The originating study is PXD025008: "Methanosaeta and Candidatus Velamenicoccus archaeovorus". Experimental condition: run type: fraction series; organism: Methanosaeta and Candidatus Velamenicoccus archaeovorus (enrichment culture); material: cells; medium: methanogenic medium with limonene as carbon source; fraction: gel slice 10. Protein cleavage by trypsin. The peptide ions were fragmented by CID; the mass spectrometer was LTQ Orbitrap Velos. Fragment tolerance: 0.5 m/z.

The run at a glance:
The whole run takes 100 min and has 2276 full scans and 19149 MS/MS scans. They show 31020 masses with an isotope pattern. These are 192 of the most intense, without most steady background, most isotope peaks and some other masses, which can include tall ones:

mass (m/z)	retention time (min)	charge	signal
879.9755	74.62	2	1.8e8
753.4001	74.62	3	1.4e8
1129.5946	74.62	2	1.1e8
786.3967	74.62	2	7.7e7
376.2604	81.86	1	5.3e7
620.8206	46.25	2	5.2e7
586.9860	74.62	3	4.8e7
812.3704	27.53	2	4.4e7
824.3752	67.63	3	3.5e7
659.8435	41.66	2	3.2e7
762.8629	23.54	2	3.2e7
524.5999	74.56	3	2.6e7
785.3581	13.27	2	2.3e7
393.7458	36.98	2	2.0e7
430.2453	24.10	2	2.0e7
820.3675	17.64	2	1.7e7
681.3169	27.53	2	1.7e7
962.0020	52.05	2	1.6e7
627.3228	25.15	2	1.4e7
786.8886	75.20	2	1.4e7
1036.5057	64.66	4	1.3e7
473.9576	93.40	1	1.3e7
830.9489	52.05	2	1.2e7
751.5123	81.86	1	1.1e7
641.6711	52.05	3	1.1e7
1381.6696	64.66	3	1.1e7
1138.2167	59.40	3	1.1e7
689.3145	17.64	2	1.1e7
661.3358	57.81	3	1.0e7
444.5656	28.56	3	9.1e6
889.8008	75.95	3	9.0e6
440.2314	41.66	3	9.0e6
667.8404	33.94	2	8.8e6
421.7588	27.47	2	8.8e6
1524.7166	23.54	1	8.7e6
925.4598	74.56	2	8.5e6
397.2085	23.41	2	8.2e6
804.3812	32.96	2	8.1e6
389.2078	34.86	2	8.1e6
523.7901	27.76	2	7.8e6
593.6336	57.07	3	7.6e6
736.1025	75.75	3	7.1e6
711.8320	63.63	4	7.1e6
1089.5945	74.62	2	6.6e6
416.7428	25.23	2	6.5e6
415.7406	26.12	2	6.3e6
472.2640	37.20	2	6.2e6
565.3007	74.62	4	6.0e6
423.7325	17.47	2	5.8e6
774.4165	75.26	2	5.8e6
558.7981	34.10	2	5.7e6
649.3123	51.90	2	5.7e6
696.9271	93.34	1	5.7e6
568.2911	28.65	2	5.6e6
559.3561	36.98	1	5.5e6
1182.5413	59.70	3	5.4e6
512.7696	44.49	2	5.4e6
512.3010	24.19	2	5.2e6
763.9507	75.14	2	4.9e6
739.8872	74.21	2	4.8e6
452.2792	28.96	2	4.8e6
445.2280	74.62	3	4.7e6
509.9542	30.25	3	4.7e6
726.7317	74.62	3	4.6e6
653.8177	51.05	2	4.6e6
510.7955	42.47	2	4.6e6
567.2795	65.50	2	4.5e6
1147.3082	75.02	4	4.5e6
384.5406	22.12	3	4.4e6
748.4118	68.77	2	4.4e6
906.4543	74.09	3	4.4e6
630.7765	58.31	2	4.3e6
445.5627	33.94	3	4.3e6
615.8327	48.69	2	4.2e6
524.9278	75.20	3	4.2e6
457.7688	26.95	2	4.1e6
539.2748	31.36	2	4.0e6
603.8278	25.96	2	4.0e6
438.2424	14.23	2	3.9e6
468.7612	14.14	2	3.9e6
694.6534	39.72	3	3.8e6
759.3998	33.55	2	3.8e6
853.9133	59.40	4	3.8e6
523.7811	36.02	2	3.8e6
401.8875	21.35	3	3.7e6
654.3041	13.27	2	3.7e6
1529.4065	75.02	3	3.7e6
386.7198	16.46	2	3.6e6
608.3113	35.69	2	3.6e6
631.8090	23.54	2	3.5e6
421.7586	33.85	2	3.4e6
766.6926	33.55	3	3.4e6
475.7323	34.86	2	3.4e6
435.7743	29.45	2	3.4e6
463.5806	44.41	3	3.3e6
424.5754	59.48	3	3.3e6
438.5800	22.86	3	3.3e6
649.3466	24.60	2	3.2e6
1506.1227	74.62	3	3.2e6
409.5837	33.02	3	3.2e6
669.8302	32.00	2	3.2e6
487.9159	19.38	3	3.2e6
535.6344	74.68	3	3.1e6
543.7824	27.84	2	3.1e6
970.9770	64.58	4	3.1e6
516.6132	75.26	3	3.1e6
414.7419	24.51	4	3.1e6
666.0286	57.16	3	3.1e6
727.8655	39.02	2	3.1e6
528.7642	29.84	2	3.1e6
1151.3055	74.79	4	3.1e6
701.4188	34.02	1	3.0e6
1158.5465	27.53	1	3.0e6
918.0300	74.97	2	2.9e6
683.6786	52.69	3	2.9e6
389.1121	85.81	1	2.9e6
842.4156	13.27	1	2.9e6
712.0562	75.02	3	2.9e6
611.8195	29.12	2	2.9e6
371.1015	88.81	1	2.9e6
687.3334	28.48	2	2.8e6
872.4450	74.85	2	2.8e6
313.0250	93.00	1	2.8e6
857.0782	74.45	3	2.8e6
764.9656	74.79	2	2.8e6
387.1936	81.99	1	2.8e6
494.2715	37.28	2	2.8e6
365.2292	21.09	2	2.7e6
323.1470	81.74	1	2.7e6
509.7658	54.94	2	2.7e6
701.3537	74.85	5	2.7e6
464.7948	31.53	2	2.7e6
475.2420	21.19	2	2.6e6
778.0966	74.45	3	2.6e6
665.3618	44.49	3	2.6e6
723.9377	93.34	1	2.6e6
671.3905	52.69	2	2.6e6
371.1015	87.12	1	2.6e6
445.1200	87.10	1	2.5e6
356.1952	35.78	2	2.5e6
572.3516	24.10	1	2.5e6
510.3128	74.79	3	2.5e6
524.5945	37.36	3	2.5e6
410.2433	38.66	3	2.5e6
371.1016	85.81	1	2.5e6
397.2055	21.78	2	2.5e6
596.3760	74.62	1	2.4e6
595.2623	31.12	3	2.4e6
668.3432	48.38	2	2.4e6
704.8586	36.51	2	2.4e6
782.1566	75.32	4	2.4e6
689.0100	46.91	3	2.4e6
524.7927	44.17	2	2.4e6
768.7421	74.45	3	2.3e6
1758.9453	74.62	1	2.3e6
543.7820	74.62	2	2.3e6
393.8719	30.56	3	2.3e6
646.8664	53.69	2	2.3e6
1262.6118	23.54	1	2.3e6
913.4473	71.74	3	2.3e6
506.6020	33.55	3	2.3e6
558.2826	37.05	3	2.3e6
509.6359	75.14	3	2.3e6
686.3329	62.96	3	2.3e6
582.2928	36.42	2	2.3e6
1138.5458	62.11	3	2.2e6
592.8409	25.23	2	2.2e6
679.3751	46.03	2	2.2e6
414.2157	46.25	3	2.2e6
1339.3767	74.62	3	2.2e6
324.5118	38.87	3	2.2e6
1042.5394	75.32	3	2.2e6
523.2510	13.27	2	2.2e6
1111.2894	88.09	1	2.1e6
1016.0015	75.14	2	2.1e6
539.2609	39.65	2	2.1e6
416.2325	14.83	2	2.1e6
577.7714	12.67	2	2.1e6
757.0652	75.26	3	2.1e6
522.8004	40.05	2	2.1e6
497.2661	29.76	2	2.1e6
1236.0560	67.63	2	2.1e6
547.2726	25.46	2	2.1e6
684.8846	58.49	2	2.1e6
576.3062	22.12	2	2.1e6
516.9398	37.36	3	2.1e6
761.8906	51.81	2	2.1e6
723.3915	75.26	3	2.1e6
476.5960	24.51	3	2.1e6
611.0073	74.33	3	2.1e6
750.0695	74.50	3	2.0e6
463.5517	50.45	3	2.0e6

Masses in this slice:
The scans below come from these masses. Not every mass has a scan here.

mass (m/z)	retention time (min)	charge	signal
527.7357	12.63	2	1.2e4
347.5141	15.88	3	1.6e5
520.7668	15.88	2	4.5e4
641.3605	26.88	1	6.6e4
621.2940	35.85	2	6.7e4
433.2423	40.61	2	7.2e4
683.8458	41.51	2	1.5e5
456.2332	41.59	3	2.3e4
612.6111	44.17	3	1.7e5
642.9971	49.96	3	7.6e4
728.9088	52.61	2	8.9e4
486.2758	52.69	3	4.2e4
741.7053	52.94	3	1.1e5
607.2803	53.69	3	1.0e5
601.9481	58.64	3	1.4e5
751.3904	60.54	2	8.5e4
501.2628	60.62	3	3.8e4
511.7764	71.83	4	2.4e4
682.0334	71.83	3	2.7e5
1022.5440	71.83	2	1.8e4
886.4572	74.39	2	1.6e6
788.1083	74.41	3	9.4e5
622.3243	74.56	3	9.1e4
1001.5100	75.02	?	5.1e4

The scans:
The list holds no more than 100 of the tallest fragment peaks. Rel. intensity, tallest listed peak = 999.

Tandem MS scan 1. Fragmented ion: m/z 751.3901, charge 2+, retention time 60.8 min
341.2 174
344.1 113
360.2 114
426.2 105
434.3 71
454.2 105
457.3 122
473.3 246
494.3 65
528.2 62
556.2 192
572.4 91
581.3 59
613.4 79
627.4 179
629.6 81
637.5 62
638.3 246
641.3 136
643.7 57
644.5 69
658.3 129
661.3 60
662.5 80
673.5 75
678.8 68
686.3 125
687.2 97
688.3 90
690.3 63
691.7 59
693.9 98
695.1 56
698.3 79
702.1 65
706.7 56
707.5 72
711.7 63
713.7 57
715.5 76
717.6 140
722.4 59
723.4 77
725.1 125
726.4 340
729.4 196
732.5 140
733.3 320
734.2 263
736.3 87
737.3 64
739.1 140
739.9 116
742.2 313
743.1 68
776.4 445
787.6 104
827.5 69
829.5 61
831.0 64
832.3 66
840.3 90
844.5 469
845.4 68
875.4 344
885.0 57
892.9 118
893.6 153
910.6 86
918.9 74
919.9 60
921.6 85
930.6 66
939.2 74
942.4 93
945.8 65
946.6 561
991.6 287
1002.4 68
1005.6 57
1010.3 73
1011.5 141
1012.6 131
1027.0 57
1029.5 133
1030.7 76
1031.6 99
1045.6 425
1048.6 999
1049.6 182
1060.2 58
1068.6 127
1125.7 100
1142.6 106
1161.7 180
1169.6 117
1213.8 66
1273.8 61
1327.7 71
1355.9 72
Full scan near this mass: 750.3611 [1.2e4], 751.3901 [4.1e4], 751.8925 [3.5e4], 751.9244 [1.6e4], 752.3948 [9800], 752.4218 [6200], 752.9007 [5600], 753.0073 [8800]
Matches:
#1 DIDIVAVNDLTDAK, probability 0.99
Annotation:
mz,ion
434.3,y4
662.5,y6
776.4,y7
875.4,y8
946.6,y9
1045.6,y10
1273.8,y12
693.9,y13^2
344.1,b3
457.3,b4
556.2,b5
627.4,b6
726.4,b7
840.3,b8
1068.6,b10
1169.6,b11
528.2,a5
742.2,prec-H2O^2

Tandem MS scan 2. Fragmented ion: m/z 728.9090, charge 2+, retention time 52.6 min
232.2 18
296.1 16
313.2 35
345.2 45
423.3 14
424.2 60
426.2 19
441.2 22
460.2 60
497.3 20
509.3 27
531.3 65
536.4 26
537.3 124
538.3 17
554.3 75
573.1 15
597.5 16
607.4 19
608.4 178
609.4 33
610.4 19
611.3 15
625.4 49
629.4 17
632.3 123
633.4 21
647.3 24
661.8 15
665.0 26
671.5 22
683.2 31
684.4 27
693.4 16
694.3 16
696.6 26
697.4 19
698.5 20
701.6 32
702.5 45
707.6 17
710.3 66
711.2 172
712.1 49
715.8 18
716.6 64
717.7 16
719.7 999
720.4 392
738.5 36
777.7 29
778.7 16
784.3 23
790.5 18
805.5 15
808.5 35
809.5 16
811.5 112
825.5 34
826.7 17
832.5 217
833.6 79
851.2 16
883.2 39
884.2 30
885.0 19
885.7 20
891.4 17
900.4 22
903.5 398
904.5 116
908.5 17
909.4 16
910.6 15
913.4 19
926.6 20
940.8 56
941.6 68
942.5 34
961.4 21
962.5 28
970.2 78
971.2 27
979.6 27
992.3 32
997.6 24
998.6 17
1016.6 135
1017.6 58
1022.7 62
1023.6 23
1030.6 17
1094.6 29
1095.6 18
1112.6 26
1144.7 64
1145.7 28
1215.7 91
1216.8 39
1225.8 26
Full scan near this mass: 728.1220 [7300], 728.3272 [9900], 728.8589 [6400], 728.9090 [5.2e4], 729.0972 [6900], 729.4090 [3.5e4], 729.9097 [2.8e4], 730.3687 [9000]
Matches:
#1 QLAQIALSTADLGR, probability 0.99
Annotation:
mz,ion
345.2,y3
460.2,y4
531.3,y5
632.3,y6
832.5,y8
903.5,y9
1016.6,y10
1144.7,y11
1215.7,y12
313.2,b3
441.2,b4
554.3,b5
625.4,b6
738.5,b7
825.5,b8
926.6,b9
997.6,b10
1112.6,b11
1225.8,b12
424.2,b4-NH3
536.4,b5-H2O
537.3,b5-NH3
608.4,b6-NH3
808.5,b8-NH3
979.6,b10-H2O
1094.6,b11-H2O
719.7,prec-H2O^2
538.3,b5-NH3 13C
609.4,b6-NH3 13C
633.4,y6 13C
809.5,b8-NH3 13C
826.7,b8 13C
833.6,y8 13C
904.5,y9 13C
1017.6,y10 13C
1145.7,y11 13C
1216.8,y12 13C

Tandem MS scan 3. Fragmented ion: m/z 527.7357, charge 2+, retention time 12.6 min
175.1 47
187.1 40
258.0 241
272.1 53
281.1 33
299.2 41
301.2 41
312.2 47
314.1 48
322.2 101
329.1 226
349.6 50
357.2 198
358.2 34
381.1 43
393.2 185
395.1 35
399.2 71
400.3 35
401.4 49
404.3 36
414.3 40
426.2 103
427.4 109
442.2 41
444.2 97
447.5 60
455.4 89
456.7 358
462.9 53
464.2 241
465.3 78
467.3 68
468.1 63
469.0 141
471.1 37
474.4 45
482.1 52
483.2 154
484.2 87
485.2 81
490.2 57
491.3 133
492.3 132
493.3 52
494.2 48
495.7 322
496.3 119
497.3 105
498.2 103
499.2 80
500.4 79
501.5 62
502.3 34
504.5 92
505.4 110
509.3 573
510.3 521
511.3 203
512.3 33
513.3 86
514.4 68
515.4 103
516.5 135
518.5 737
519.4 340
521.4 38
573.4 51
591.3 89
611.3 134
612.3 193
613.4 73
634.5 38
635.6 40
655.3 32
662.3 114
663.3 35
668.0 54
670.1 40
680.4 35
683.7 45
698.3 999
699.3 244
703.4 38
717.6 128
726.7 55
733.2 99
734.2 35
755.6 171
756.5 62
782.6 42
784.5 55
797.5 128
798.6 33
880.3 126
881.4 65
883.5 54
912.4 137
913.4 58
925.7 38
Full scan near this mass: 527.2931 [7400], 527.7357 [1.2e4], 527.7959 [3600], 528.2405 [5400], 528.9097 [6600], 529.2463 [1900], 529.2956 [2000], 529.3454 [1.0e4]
Matches:
#1 AADVSM[Oxidation]AAM[Oxidation]R, probability 0.99
Annotation:
mz,ion
175.1,y1
322.2,y2
393.2,y3
464.2,y4
611.3,y5
698.3,y6
797.5,y7
912.4,y8
456.7,y8^2
258.0,b3
357.2,b4
444.2,b5
591.3,b6
662.3,b7
733.2,b8
880.3,b9
680.4,y6-H2O
426.2,b5-H2O
329.1,a4
518.5,prec-H2O^2
358.2,b4 13C
465.3,y4 13C
663.3,b7 13C
699.3,y6 13C
734.2,b8 13C
798.6,y7 13C
881.4,b9 13C
913.4,y8 13C

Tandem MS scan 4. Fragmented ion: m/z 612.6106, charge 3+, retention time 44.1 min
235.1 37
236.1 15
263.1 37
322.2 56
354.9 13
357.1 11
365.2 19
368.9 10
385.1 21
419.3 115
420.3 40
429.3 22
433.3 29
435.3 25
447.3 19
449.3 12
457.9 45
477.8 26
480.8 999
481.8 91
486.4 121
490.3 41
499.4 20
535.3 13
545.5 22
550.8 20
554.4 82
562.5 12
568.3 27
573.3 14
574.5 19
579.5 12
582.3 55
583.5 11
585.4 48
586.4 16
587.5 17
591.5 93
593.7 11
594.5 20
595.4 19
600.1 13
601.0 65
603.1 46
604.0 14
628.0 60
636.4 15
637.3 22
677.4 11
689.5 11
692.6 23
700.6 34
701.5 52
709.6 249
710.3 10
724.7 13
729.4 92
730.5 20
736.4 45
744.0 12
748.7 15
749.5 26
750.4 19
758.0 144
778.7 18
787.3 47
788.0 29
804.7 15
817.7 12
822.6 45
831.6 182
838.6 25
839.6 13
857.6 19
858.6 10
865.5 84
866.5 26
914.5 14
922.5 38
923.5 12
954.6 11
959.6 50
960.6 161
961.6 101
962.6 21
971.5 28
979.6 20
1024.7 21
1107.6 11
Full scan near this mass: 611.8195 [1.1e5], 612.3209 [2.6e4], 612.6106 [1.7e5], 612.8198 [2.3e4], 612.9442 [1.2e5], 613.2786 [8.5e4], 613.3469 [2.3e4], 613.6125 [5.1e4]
Matches:
#1 DFRPGYEGGQM[Oxidation]M[Oxidation]LFR, probability 0.99
Annotation:
mz,ion
322.2,y2
435.3,y3
582.3,y4
729.4,y5
429.3,y6^2
457.9,y7^2
971.5,y8
486.4,y8^2
709.6,y12^2
787.3,y13^2
263.1,b2
419.3,b3
736.4,b6
865.5,b7
433.3,b7^2
922.5,b8
979.6,b9
490.3,b9^2
554.4,b10^2
628.0,b11^2
701.5,b12^2
758.0,b13^2
831.6,b14^2
235.1,a2
420.3,b3 13C
583.5,y4 13C
730.5,y5 13C
866.5,b7 13C
923.5,b8 13C

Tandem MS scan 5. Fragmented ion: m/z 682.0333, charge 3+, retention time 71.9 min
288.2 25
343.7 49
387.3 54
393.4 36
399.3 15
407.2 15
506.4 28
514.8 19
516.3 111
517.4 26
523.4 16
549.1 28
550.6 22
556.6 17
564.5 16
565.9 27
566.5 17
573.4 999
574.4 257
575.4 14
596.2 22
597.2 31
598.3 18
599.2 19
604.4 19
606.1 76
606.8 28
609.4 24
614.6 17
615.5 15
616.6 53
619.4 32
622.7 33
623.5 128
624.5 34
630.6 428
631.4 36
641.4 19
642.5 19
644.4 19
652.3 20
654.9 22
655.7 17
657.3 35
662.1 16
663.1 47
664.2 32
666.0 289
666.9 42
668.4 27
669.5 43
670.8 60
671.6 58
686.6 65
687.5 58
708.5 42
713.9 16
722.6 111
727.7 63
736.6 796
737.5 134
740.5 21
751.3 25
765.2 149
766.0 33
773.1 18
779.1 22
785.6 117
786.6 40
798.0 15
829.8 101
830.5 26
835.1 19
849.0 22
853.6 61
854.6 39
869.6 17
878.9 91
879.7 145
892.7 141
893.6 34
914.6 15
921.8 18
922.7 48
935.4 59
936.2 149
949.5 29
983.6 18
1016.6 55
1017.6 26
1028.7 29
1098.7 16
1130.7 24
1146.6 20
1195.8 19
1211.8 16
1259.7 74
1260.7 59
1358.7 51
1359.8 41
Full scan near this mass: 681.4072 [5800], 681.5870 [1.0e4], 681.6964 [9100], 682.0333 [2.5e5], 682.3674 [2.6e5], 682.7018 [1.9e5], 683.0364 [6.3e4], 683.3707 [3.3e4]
Matches:
#1 LFDGAHVLYGGEVIGEVLR, probability 0.99
Annotation:
mz,ion
288.2,y2
387.3,y3
516.3,y4
573.4,y5
686.6,y6
785.6,y7
1028.7,y10
892.7,y17^2
740.5,b7
853.6,b8
1016.6,b9
1130.7,b11
565.9,b11^2
1259.7,b12
630.6,b12^2
1358.7,b13
736.6,b14^2
765.2,b15^2
829.8,b16^2
878.9,b17^2
669.5,y6-NH3
623.5,b6-H2O
517.4,y4 13C
574.4,y5 13C
624.5,b6-H2O 13C
786.6,y7 13C
854.6,b8 13C
1017.6,b9 13C
1260.7,b12 13C
1359.8,b13 13C

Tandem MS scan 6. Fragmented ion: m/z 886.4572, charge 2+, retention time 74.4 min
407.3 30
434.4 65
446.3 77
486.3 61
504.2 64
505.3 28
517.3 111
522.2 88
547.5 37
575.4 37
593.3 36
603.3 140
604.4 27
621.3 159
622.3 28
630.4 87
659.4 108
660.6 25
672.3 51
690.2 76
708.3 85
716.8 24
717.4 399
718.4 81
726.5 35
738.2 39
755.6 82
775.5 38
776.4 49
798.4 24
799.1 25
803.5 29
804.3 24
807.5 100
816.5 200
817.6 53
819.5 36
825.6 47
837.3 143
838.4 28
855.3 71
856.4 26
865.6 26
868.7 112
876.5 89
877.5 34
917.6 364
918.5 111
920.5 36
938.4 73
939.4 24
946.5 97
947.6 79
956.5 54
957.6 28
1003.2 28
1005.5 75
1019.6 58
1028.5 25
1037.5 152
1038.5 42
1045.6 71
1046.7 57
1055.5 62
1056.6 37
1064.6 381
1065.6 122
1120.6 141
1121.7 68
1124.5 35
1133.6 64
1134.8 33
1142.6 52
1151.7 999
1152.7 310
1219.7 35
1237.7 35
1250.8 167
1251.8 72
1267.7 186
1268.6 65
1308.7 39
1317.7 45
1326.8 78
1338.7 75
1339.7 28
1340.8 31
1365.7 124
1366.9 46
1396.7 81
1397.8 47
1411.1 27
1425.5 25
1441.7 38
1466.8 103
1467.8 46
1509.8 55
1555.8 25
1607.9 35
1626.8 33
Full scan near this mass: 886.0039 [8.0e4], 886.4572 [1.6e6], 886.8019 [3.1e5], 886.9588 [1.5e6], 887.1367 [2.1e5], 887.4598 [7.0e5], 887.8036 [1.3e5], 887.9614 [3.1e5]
Matches:
#1 TGFTDVSFTVSLADLAK, probability 0.99
Annotation:
mz,ion
446.3,y4
517.3,y5
630.4,y6
717.4,y7
816.5,y8
917.6,y9
1064.6,y10
1151.7,y11
1250.8,y12
1365.7,y13
1466.8,y14
807.5,y15^2
407.3,b4
522.2,b5
621.3,b6
708.3,b7
855.3,b8
956.5,b9
1055.5,b10
1142.6,b11
1326.8,b13
1441.7,b14
1133.6,y11-H2O
504.2,b5-H2O
603.3,b6-H2O
837.3,b8-H2O
938.4,b9-H2O
1037.5,b10-H2O
1124.5,b11-H2O
1237.7,b12-H2O
1308.7,b13-H2O
1607.9,b16-H2O
593.3,a6
505.3,b5-H2O 13C
604.4,b6-H2O 13C
622.3,b6 13C
718.4,y7 13C
817.6,y8 13C
838.4,b8-H2O 13C
856.4,b8 13C
918.5,y9 13C
939.4,b9-H2O 13C
957.6,b9 13C
1038.5,b10-H2O 13C
1056.6,b10 13C
1065.6,y10 13C
1134.8,y11-H2O 13C
1152.7,y11 13C
1251.8,y12 13C
1366.9,y13 13C
1467.8,y14 13C

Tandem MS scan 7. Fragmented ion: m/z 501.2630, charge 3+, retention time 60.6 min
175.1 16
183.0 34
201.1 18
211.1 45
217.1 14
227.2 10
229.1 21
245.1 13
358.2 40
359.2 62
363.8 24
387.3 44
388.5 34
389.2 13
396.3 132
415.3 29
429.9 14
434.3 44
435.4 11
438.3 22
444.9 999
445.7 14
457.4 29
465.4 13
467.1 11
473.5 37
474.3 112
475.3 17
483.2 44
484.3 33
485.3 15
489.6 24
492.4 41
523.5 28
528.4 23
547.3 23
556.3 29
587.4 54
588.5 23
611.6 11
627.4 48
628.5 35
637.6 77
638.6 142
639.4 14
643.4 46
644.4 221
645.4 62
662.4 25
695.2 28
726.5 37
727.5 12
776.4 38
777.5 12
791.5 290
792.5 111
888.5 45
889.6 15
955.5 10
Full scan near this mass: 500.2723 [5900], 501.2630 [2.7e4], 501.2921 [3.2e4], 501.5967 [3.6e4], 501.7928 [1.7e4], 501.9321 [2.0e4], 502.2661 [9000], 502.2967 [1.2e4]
Same neutral mass as scan 1, at another charge and at about the same time. Shared peaks include that scan's b4, b5, b6, b7, y4, y6 and y7.
Matches:
#1 DIDIVAVNDLTDAK, probability 0.99
Annotation:
mz,ion
434.3,y4
547.3,y5
662.4,y6
776.4,y7
438.3,y8^2
523.5,y10^2
637.6,y12^2
229.1,b2
457.4,b4
556.3,b5
627.4,b6
726.5,b7
363.8,b7^2
644.4,y6-H2O
211.1,b2-H2O
435.4,y4 13C
727.5,b7 13C
777.5,y7 13C

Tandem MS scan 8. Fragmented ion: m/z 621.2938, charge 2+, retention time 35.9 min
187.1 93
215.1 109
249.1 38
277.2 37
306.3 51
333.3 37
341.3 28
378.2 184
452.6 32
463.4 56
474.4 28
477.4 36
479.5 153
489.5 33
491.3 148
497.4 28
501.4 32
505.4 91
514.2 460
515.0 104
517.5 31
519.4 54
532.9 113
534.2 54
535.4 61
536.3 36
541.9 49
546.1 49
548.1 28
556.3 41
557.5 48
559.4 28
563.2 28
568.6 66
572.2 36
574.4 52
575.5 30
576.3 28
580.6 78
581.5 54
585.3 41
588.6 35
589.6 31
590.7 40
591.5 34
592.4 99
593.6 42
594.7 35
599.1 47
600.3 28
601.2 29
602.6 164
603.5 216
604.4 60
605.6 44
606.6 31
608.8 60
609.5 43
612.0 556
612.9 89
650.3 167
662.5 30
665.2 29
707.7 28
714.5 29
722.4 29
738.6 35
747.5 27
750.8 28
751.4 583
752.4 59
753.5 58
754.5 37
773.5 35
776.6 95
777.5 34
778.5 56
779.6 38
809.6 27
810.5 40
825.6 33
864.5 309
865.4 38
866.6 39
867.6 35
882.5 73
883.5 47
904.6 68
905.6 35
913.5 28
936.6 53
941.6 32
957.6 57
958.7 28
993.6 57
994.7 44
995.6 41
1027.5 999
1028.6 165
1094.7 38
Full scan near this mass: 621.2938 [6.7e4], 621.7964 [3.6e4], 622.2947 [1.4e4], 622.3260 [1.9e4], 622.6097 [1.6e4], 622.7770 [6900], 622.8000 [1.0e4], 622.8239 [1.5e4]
Matches:
#1 TIYITDNDMR, probability 0.85
Annotation:
mz,ion
306.3,y2
535.4,y4
650.3,y5
751.4,y6
864.5,y7
1027.5,y8
514.2,y8^2
215.1,b2
378.2,b3
491.3,b4
592.4,b5
936.6,b8
505.4,y8-H2O^2
574.4,b5-H2O
187.1,a2
463.4,a4
612.0,prec-H2O^2
593.6,b5 13C
752.4,y6 13C
865.4,y7 13C
1028.6,y8 13C

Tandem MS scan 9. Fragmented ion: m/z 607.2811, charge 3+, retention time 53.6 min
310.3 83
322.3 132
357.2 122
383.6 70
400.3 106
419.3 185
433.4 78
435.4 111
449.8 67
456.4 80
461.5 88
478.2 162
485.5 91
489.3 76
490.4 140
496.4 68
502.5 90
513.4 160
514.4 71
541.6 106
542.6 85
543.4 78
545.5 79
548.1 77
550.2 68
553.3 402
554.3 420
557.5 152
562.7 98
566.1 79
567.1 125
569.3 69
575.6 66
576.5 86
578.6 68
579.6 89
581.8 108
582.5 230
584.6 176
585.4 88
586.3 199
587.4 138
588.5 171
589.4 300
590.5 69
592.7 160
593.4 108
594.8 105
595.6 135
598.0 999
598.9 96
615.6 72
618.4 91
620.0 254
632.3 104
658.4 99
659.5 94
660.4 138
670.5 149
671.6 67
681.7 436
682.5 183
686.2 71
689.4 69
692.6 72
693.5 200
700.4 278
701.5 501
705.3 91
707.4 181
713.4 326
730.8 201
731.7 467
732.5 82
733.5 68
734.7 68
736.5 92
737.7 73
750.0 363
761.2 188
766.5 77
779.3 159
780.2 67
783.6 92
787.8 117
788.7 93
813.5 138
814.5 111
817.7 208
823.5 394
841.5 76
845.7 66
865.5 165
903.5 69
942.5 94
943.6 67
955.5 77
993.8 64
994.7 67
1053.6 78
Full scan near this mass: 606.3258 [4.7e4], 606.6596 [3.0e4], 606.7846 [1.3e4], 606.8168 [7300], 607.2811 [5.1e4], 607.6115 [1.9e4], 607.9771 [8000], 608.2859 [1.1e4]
Relative to scan 4, this peptide measures about 15.99 Da lighter. The peaks in common include scan 4's b6, b7, b7^2, b9^2, b10^2, y2, y3 and y4. Shifted by that mass, divided by the ion's charge: that scan's b11^2 to 620.0, b12^2 to 693.5, b13^2 to 750.0, y5 to 713.4, y7^2 to 449.8.
Matches:
#1 DFRPGYEGGQMM[Oxidation]LFR, probability 0.85
#2 DFRPGYEGGQM[Oxidation]MLFR, probability 0.10
Same sequence; the site is what is uncertain.
Annotation (best match):
mz,ion
322.3,y2
435.4,y3
582.5,y4
713.4,y5
841.5,y6
449.8,y7^2
955.5,y8
478.2,y8^2
701.5,y12^2
419.3,b3
736.5,b6
865.5,b7
433.4,b7^2
490.4,b9^2
554.3,b10^2
620.0,b11^2
693.5,b12^2
750.0,b13^2
823.5,b14^2 or y6-H2O

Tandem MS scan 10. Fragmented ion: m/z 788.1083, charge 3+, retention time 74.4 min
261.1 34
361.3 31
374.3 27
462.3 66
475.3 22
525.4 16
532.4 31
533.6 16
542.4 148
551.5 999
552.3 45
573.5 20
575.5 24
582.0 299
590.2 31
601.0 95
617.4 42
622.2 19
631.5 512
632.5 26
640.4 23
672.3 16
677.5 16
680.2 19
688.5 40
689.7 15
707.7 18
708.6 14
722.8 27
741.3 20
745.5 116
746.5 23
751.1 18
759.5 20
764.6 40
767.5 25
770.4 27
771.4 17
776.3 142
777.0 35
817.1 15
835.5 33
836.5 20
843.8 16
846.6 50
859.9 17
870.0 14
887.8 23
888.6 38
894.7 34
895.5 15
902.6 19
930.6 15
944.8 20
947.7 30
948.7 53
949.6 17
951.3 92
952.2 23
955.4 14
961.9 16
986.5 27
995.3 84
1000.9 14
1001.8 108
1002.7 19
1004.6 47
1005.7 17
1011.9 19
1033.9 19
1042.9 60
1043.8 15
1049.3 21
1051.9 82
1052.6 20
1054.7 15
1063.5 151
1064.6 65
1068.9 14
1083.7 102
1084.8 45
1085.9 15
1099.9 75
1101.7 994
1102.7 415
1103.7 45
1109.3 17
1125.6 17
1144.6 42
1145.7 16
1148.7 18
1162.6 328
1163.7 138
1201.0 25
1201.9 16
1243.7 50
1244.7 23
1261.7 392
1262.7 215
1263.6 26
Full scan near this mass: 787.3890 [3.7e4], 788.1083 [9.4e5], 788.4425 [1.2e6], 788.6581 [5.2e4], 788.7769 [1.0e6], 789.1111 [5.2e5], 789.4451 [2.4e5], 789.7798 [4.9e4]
Matches:
#1 IFITDSSALDVVPGTTGLITTIK, probability 0.99
Annotation:
mz,ion
361.3,y3
462.3,y4
575.5,y5
688.5,y6
745.5,y7
846.6,y8
947.7,y9
1004.6,y10
1101.7,y11
551.5,y11^2
601.0,y12^2
944.8,y19^2
995.3,y20^2
374.3,b3
475.3,b4
835.5,b8
948.7,b9
1063.5,b10
1162.6,b11
582.0,b11^2
1261.7,b12
631.5,b12^2
951.3,b19^2
1001.8,b20^2
1083.7,y11-H2O
542.4,y11-H2O^2
1144.6,b11-H2O
1243.7,b12-H2O
1051.9,y21^2 or b21^2
689.7,y6 13C
746.5,y7 13C
836.5,b8 13C
949.6,b9 13C
1005.7,y10 13C
1064.6,b10 13C
1084.8,y11-H2O 13C
1102.7,y11 13C
1145.7,b11-H2O 13C
1163.7,b11 13C
1244.7,b12-H2O 13C
1262.7,b12 13C

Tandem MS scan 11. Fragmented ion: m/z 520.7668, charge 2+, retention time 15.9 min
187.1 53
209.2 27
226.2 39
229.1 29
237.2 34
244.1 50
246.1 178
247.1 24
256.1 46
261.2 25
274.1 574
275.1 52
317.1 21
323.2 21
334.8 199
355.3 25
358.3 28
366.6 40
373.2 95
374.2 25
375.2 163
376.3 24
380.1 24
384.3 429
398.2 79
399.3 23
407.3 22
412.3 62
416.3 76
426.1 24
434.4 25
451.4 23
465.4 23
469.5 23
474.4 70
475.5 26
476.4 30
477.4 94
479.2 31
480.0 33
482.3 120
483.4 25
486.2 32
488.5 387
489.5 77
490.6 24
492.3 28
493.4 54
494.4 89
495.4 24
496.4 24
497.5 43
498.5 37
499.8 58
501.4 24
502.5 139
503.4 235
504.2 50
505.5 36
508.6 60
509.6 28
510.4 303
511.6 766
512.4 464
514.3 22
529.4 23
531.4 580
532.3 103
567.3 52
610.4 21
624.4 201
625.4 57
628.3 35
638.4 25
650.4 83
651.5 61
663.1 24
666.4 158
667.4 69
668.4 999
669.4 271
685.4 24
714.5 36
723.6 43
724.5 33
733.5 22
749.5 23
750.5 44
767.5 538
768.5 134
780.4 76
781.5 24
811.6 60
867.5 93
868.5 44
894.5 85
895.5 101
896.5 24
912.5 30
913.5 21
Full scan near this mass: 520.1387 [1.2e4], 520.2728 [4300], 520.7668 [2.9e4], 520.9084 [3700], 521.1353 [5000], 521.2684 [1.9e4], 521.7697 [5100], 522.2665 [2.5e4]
Matches:
#1 SWVHGVNNK, probability 0.99
Annotation:
mz,ion
261.2,y2
375.2,y3
474.4,y4
531.4,y5
668.4,y6
334.8,y6^2
767.5,y7
384.3,y7^2
477.4,y8^2
274.1,b2
373.2,b3
510.4,b4
567.3,b5
666.4,b6
780.4,b7
894.5,b8
244.1,y2-NH3
514.3,y5-NH3
650.4,y6-H2O
750.5,y7-NH3
256.1,b2-H2O
355.3,b3-H2O
492.3,b4-H2O
246.1,a2
482.3,a4
511.6,prec-H2O^2
374.2,b3 13C
376.3,y3 13C
475.5,y4 13C
532.3,y5 13C
667.4,b6 13C
669.4,y6 13C
768.5,y7 13C
781.5,b7 13C

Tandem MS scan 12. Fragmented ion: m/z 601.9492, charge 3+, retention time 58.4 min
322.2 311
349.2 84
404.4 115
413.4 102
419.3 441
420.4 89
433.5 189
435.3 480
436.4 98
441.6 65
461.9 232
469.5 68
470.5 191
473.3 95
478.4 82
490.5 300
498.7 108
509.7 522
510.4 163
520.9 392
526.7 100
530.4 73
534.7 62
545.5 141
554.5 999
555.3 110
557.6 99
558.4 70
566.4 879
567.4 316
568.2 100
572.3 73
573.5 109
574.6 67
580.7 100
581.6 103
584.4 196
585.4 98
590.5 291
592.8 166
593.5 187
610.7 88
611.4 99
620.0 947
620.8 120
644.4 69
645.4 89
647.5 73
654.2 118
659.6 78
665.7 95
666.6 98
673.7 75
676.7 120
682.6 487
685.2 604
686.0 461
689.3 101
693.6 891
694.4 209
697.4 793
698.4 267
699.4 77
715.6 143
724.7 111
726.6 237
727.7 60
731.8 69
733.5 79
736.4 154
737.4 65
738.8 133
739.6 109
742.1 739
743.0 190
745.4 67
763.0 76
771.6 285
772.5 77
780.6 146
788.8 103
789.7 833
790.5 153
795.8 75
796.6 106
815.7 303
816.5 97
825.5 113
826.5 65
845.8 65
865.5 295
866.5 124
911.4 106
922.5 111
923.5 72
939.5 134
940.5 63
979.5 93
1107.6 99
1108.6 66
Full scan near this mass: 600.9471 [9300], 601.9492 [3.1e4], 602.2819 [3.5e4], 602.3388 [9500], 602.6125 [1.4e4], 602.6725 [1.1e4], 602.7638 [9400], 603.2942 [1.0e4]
Against scan 9, the neutral mass is about 16.00 Da lighter. Shared peaks include scan 9's b6, b7, b7^2, b9^2, b10^2, b11^2, y2 and y3. Moved by the same mass, divided by the ion's charge: scan 9's b12^2 to 685.2, b13^2 to 742.1, y4 to 566.4, y5 to 697.4, y6 to 825.5.
Matches:
#1 DFRPGYEGGQMMLFR, probability 0.99
Annotation:
mz,ion
322.2,y2
435.3,y3
566.4,y4
697.4,y5
825.5,y6
413.4,y6^2
939.5,y8
470.5,y8^2
693.6,y12^2
771.6,y13^2
419.3,b3
736.4,b6
865.5,b7
433.5,b7^2
922.5,b8
461.9,b8^2
979.5,b9
490.5,b9^2
1107.6,b10
554.5,b10^2
620.0,b11^2
685.2,b12^2
742.1,b13^2
815.7,b14^2
420.4,b3 13C
436.4,y3 13C
567.4,y4 13C
698.4,y5 13C
737.4,b6 13C
826.5,y6 13C
866.5,b7 13C
923.5,b8 13C
940.5,y8 13C
1108.6,b10 13C

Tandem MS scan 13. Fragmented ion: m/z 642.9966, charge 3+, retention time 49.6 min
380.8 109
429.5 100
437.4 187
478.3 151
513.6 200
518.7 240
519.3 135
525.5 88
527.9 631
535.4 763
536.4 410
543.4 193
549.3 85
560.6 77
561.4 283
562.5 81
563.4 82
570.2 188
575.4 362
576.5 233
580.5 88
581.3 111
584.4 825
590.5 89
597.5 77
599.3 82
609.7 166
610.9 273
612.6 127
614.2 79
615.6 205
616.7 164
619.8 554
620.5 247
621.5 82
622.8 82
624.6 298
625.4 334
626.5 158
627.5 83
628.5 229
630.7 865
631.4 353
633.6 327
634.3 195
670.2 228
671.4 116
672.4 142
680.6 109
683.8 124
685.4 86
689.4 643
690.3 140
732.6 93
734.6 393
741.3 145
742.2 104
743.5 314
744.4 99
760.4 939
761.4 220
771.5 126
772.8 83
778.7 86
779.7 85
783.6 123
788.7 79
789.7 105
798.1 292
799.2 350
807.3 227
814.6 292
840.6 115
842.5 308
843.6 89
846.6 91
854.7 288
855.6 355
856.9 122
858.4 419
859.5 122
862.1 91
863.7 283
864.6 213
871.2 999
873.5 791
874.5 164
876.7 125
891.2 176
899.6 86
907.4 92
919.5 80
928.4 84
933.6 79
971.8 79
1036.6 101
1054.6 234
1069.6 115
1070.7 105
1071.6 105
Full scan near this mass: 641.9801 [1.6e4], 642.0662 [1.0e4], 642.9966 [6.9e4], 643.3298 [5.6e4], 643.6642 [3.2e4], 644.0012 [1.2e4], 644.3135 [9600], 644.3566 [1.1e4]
Matches:
#1 ADGSEERLPVLAQDLDAK, probability 0.99
Annotation:
mz,ion
561.4,y5
689.4,y6
760.4,y7
873.5,y8
1069.6,y10
535.4,y10^2
670.2,y12^2
734.6,y13^2
799.2,y14^2
842.5,y15^2
871.2,y16^2
858.4,b8
1054.6,b10
527.9,b10^2
584.4,b11^2
619.8,b12^2
798.1,b15^2
855.6,b16^2
891.2,b17^2
672.4,y6-NH3
562.5,y5 13C
690.3,y6 13C
761.4,y7 13C
859.5,b8 13C
874.5,y8 13C

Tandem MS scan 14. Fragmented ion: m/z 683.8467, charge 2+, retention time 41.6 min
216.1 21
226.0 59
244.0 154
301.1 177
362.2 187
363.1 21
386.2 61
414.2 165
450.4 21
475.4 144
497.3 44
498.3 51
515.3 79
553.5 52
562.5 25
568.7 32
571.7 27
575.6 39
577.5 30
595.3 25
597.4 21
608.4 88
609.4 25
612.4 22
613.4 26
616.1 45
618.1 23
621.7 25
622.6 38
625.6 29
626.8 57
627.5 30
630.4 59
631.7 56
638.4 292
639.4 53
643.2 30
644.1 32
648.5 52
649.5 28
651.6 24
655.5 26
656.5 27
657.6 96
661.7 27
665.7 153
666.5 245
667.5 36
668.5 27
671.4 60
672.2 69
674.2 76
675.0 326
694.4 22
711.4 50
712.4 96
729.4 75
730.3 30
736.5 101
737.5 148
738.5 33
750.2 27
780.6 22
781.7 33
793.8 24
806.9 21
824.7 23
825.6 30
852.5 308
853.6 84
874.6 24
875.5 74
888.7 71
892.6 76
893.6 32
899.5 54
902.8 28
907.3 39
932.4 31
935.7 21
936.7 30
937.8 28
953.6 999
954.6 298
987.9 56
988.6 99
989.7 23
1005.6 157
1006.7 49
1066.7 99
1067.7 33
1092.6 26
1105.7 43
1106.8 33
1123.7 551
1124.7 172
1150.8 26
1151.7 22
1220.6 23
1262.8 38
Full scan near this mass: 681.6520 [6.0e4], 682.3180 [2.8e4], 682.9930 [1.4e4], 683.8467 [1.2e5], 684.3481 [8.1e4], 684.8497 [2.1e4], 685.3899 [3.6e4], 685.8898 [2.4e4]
Matches:
#1 NEGLTDVYLSQK, probability 0.99
Annotation:
mz,ion
362.2,y3
475.4,y4
638.4,y5
737.5,y6
852.5,y7
953.6,y8
1066.7,y9
1123.7,y10
244.0,b2
301.1,b3
414.2,b4
515.3,b5
630.4,b6
729.4,b7
892.6,b8
1005.6,b9
1092.6,b10
1220.6,b11
1105.7,y10-H2O
497.3,b5-H2O
498.3,b5-NH3
612.4,b6-H2O
613.4,b6-NH3
711.4,b7-H2O
712.4,b7-NH3
874.6,b8-H2O
875.5,b8-NH3
988.6,b9-NH3
216.1,a2
386.2,a4
675.0,prec-H2O^2
363.1,y3 13C
639.4,y5 13C
730.3,b7 13C
738.5,y6 13C
853.6,y7 13C
893.6,b8 13C
954.6,y8 13C
989.7,b9-NH3 13C
1006.7,b9 13C
1067.7,y9 13C
1106.8,y10-H2O 13C
1124.7,y10 13C

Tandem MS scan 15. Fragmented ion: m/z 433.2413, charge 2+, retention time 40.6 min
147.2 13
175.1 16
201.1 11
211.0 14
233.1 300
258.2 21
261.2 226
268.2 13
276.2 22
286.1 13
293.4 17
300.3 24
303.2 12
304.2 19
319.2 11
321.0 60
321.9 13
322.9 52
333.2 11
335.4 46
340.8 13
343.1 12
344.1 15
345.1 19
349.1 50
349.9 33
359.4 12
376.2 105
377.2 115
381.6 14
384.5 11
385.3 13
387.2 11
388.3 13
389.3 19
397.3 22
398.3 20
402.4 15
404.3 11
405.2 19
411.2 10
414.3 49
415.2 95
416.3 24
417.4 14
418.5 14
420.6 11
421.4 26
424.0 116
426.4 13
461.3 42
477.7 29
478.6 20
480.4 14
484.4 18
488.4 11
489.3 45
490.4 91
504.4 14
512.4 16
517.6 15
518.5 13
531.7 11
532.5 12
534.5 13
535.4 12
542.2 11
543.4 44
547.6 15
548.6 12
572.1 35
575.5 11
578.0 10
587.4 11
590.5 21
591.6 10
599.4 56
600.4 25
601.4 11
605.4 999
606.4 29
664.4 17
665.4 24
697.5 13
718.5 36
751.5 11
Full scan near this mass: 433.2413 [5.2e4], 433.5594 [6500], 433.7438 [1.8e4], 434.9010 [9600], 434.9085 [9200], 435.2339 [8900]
Matches:
#1 FLDITTR, probability 0.99
Annotation:
mz,ion
276.2,y2
377.2,y3
490.4,y4
605.4,y5
718.5,y6
261.2,b2
376.2,b3
489.3,b4
590.5,b5
258.2,y2-H2O
233.1,a2
461.3,a4
424.0,prec-H2O^2
591.6,b5 13C
606.4,y5 13C

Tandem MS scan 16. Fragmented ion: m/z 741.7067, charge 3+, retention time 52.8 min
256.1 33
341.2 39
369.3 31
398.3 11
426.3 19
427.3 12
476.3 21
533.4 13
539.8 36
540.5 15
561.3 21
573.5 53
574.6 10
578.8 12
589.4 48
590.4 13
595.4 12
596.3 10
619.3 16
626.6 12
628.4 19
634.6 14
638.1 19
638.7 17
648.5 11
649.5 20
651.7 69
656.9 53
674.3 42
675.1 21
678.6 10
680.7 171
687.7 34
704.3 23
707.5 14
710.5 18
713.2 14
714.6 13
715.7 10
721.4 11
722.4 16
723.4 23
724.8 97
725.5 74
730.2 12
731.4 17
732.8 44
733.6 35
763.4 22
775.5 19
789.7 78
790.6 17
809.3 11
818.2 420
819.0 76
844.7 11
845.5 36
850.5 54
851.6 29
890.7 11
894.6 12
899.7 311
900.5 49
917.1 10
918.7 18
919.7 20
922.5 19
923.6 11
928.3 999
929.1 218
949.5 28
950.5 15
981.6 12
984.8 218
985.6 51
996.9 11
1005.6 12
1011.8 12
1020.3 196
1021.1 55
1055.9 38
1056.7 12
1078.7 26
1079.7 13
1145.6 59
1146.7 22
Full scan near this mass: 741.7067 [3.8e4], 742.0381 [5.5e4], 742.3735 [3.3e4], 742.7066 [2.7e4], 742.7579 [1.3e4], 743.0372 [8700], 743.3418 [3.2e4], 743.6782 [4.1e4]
Matches:
#1 LAAIGYGEFRPVVSN[Deamidated]DTAEGR, probability 0.95
Annotation:
mz,ion
763.4,y7
850.5,y8
949.5,y9
1145.6,y11
573.5,y11^2
651.7,y12^2
724.8,y13^2
789.7,y14^2
818.2,y15^2
899.7,y16^2
928.3,y17^2
984.8,y18^2
1020.3,y19^2
680.7,y19^3
256.1,b3
369.3,b4
589.4,b6
1078.7,b10
687.7,b13^2
590.4,b6 13C
851.6,y8 13C
950.5,y9 13C
1079.7,b10 13C
1146.7,y11 13C

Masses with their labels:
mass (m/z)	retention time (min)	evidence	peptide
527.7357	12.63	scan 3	AADVSM[Oxidation]AAM[Oxidation]R
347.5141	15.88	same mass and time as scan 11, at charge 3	SWVHGVNNK
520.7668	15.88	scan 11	SWVHGVNNK
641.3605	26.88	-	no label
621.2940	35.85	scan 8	TIYITDNDMR
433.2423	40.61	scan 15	FLDITTR
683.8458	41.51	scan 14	NEGLTDVYLSQK
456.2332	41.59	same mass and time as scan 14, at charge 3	NEGLTDVYLSQK
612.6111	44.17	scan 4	DFRPGYEGGQM[Oxidation]M[Oxidation]LFR
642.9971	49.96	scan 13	ADGSEERLPVLAQDLDAK
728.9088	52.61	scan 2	QLAQIALSTADLGR
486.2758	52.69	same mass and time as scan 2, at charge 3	QLAQIALSTADLGR
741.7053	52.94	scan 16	LAAIGYGEFRPVVSN[Deamidated]DTAEGR
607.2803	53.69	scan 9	DFRPGYEGGQMM[Oxidation]LFR (site uncertain)
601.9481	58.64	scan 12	DFRPGYEGGQMMLFR
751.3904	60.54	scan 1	DIDIVAVNDLTDAK
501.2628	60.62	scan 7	DIDIVAVNDLTDAK
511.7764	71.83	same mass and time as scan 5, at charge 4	LFDGAHVLYGGEVIGEVLR
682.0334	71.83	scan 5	LFDGAHVLYGGEVIGEVLR
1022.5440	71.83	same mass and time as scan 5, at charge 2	LFDGAHVLYGGEVIGEVLR
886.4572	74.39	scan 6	TGFTDVSFTVSLADLAK
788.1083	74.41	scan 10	IFITDSSALDVVPGTTGLITTIK
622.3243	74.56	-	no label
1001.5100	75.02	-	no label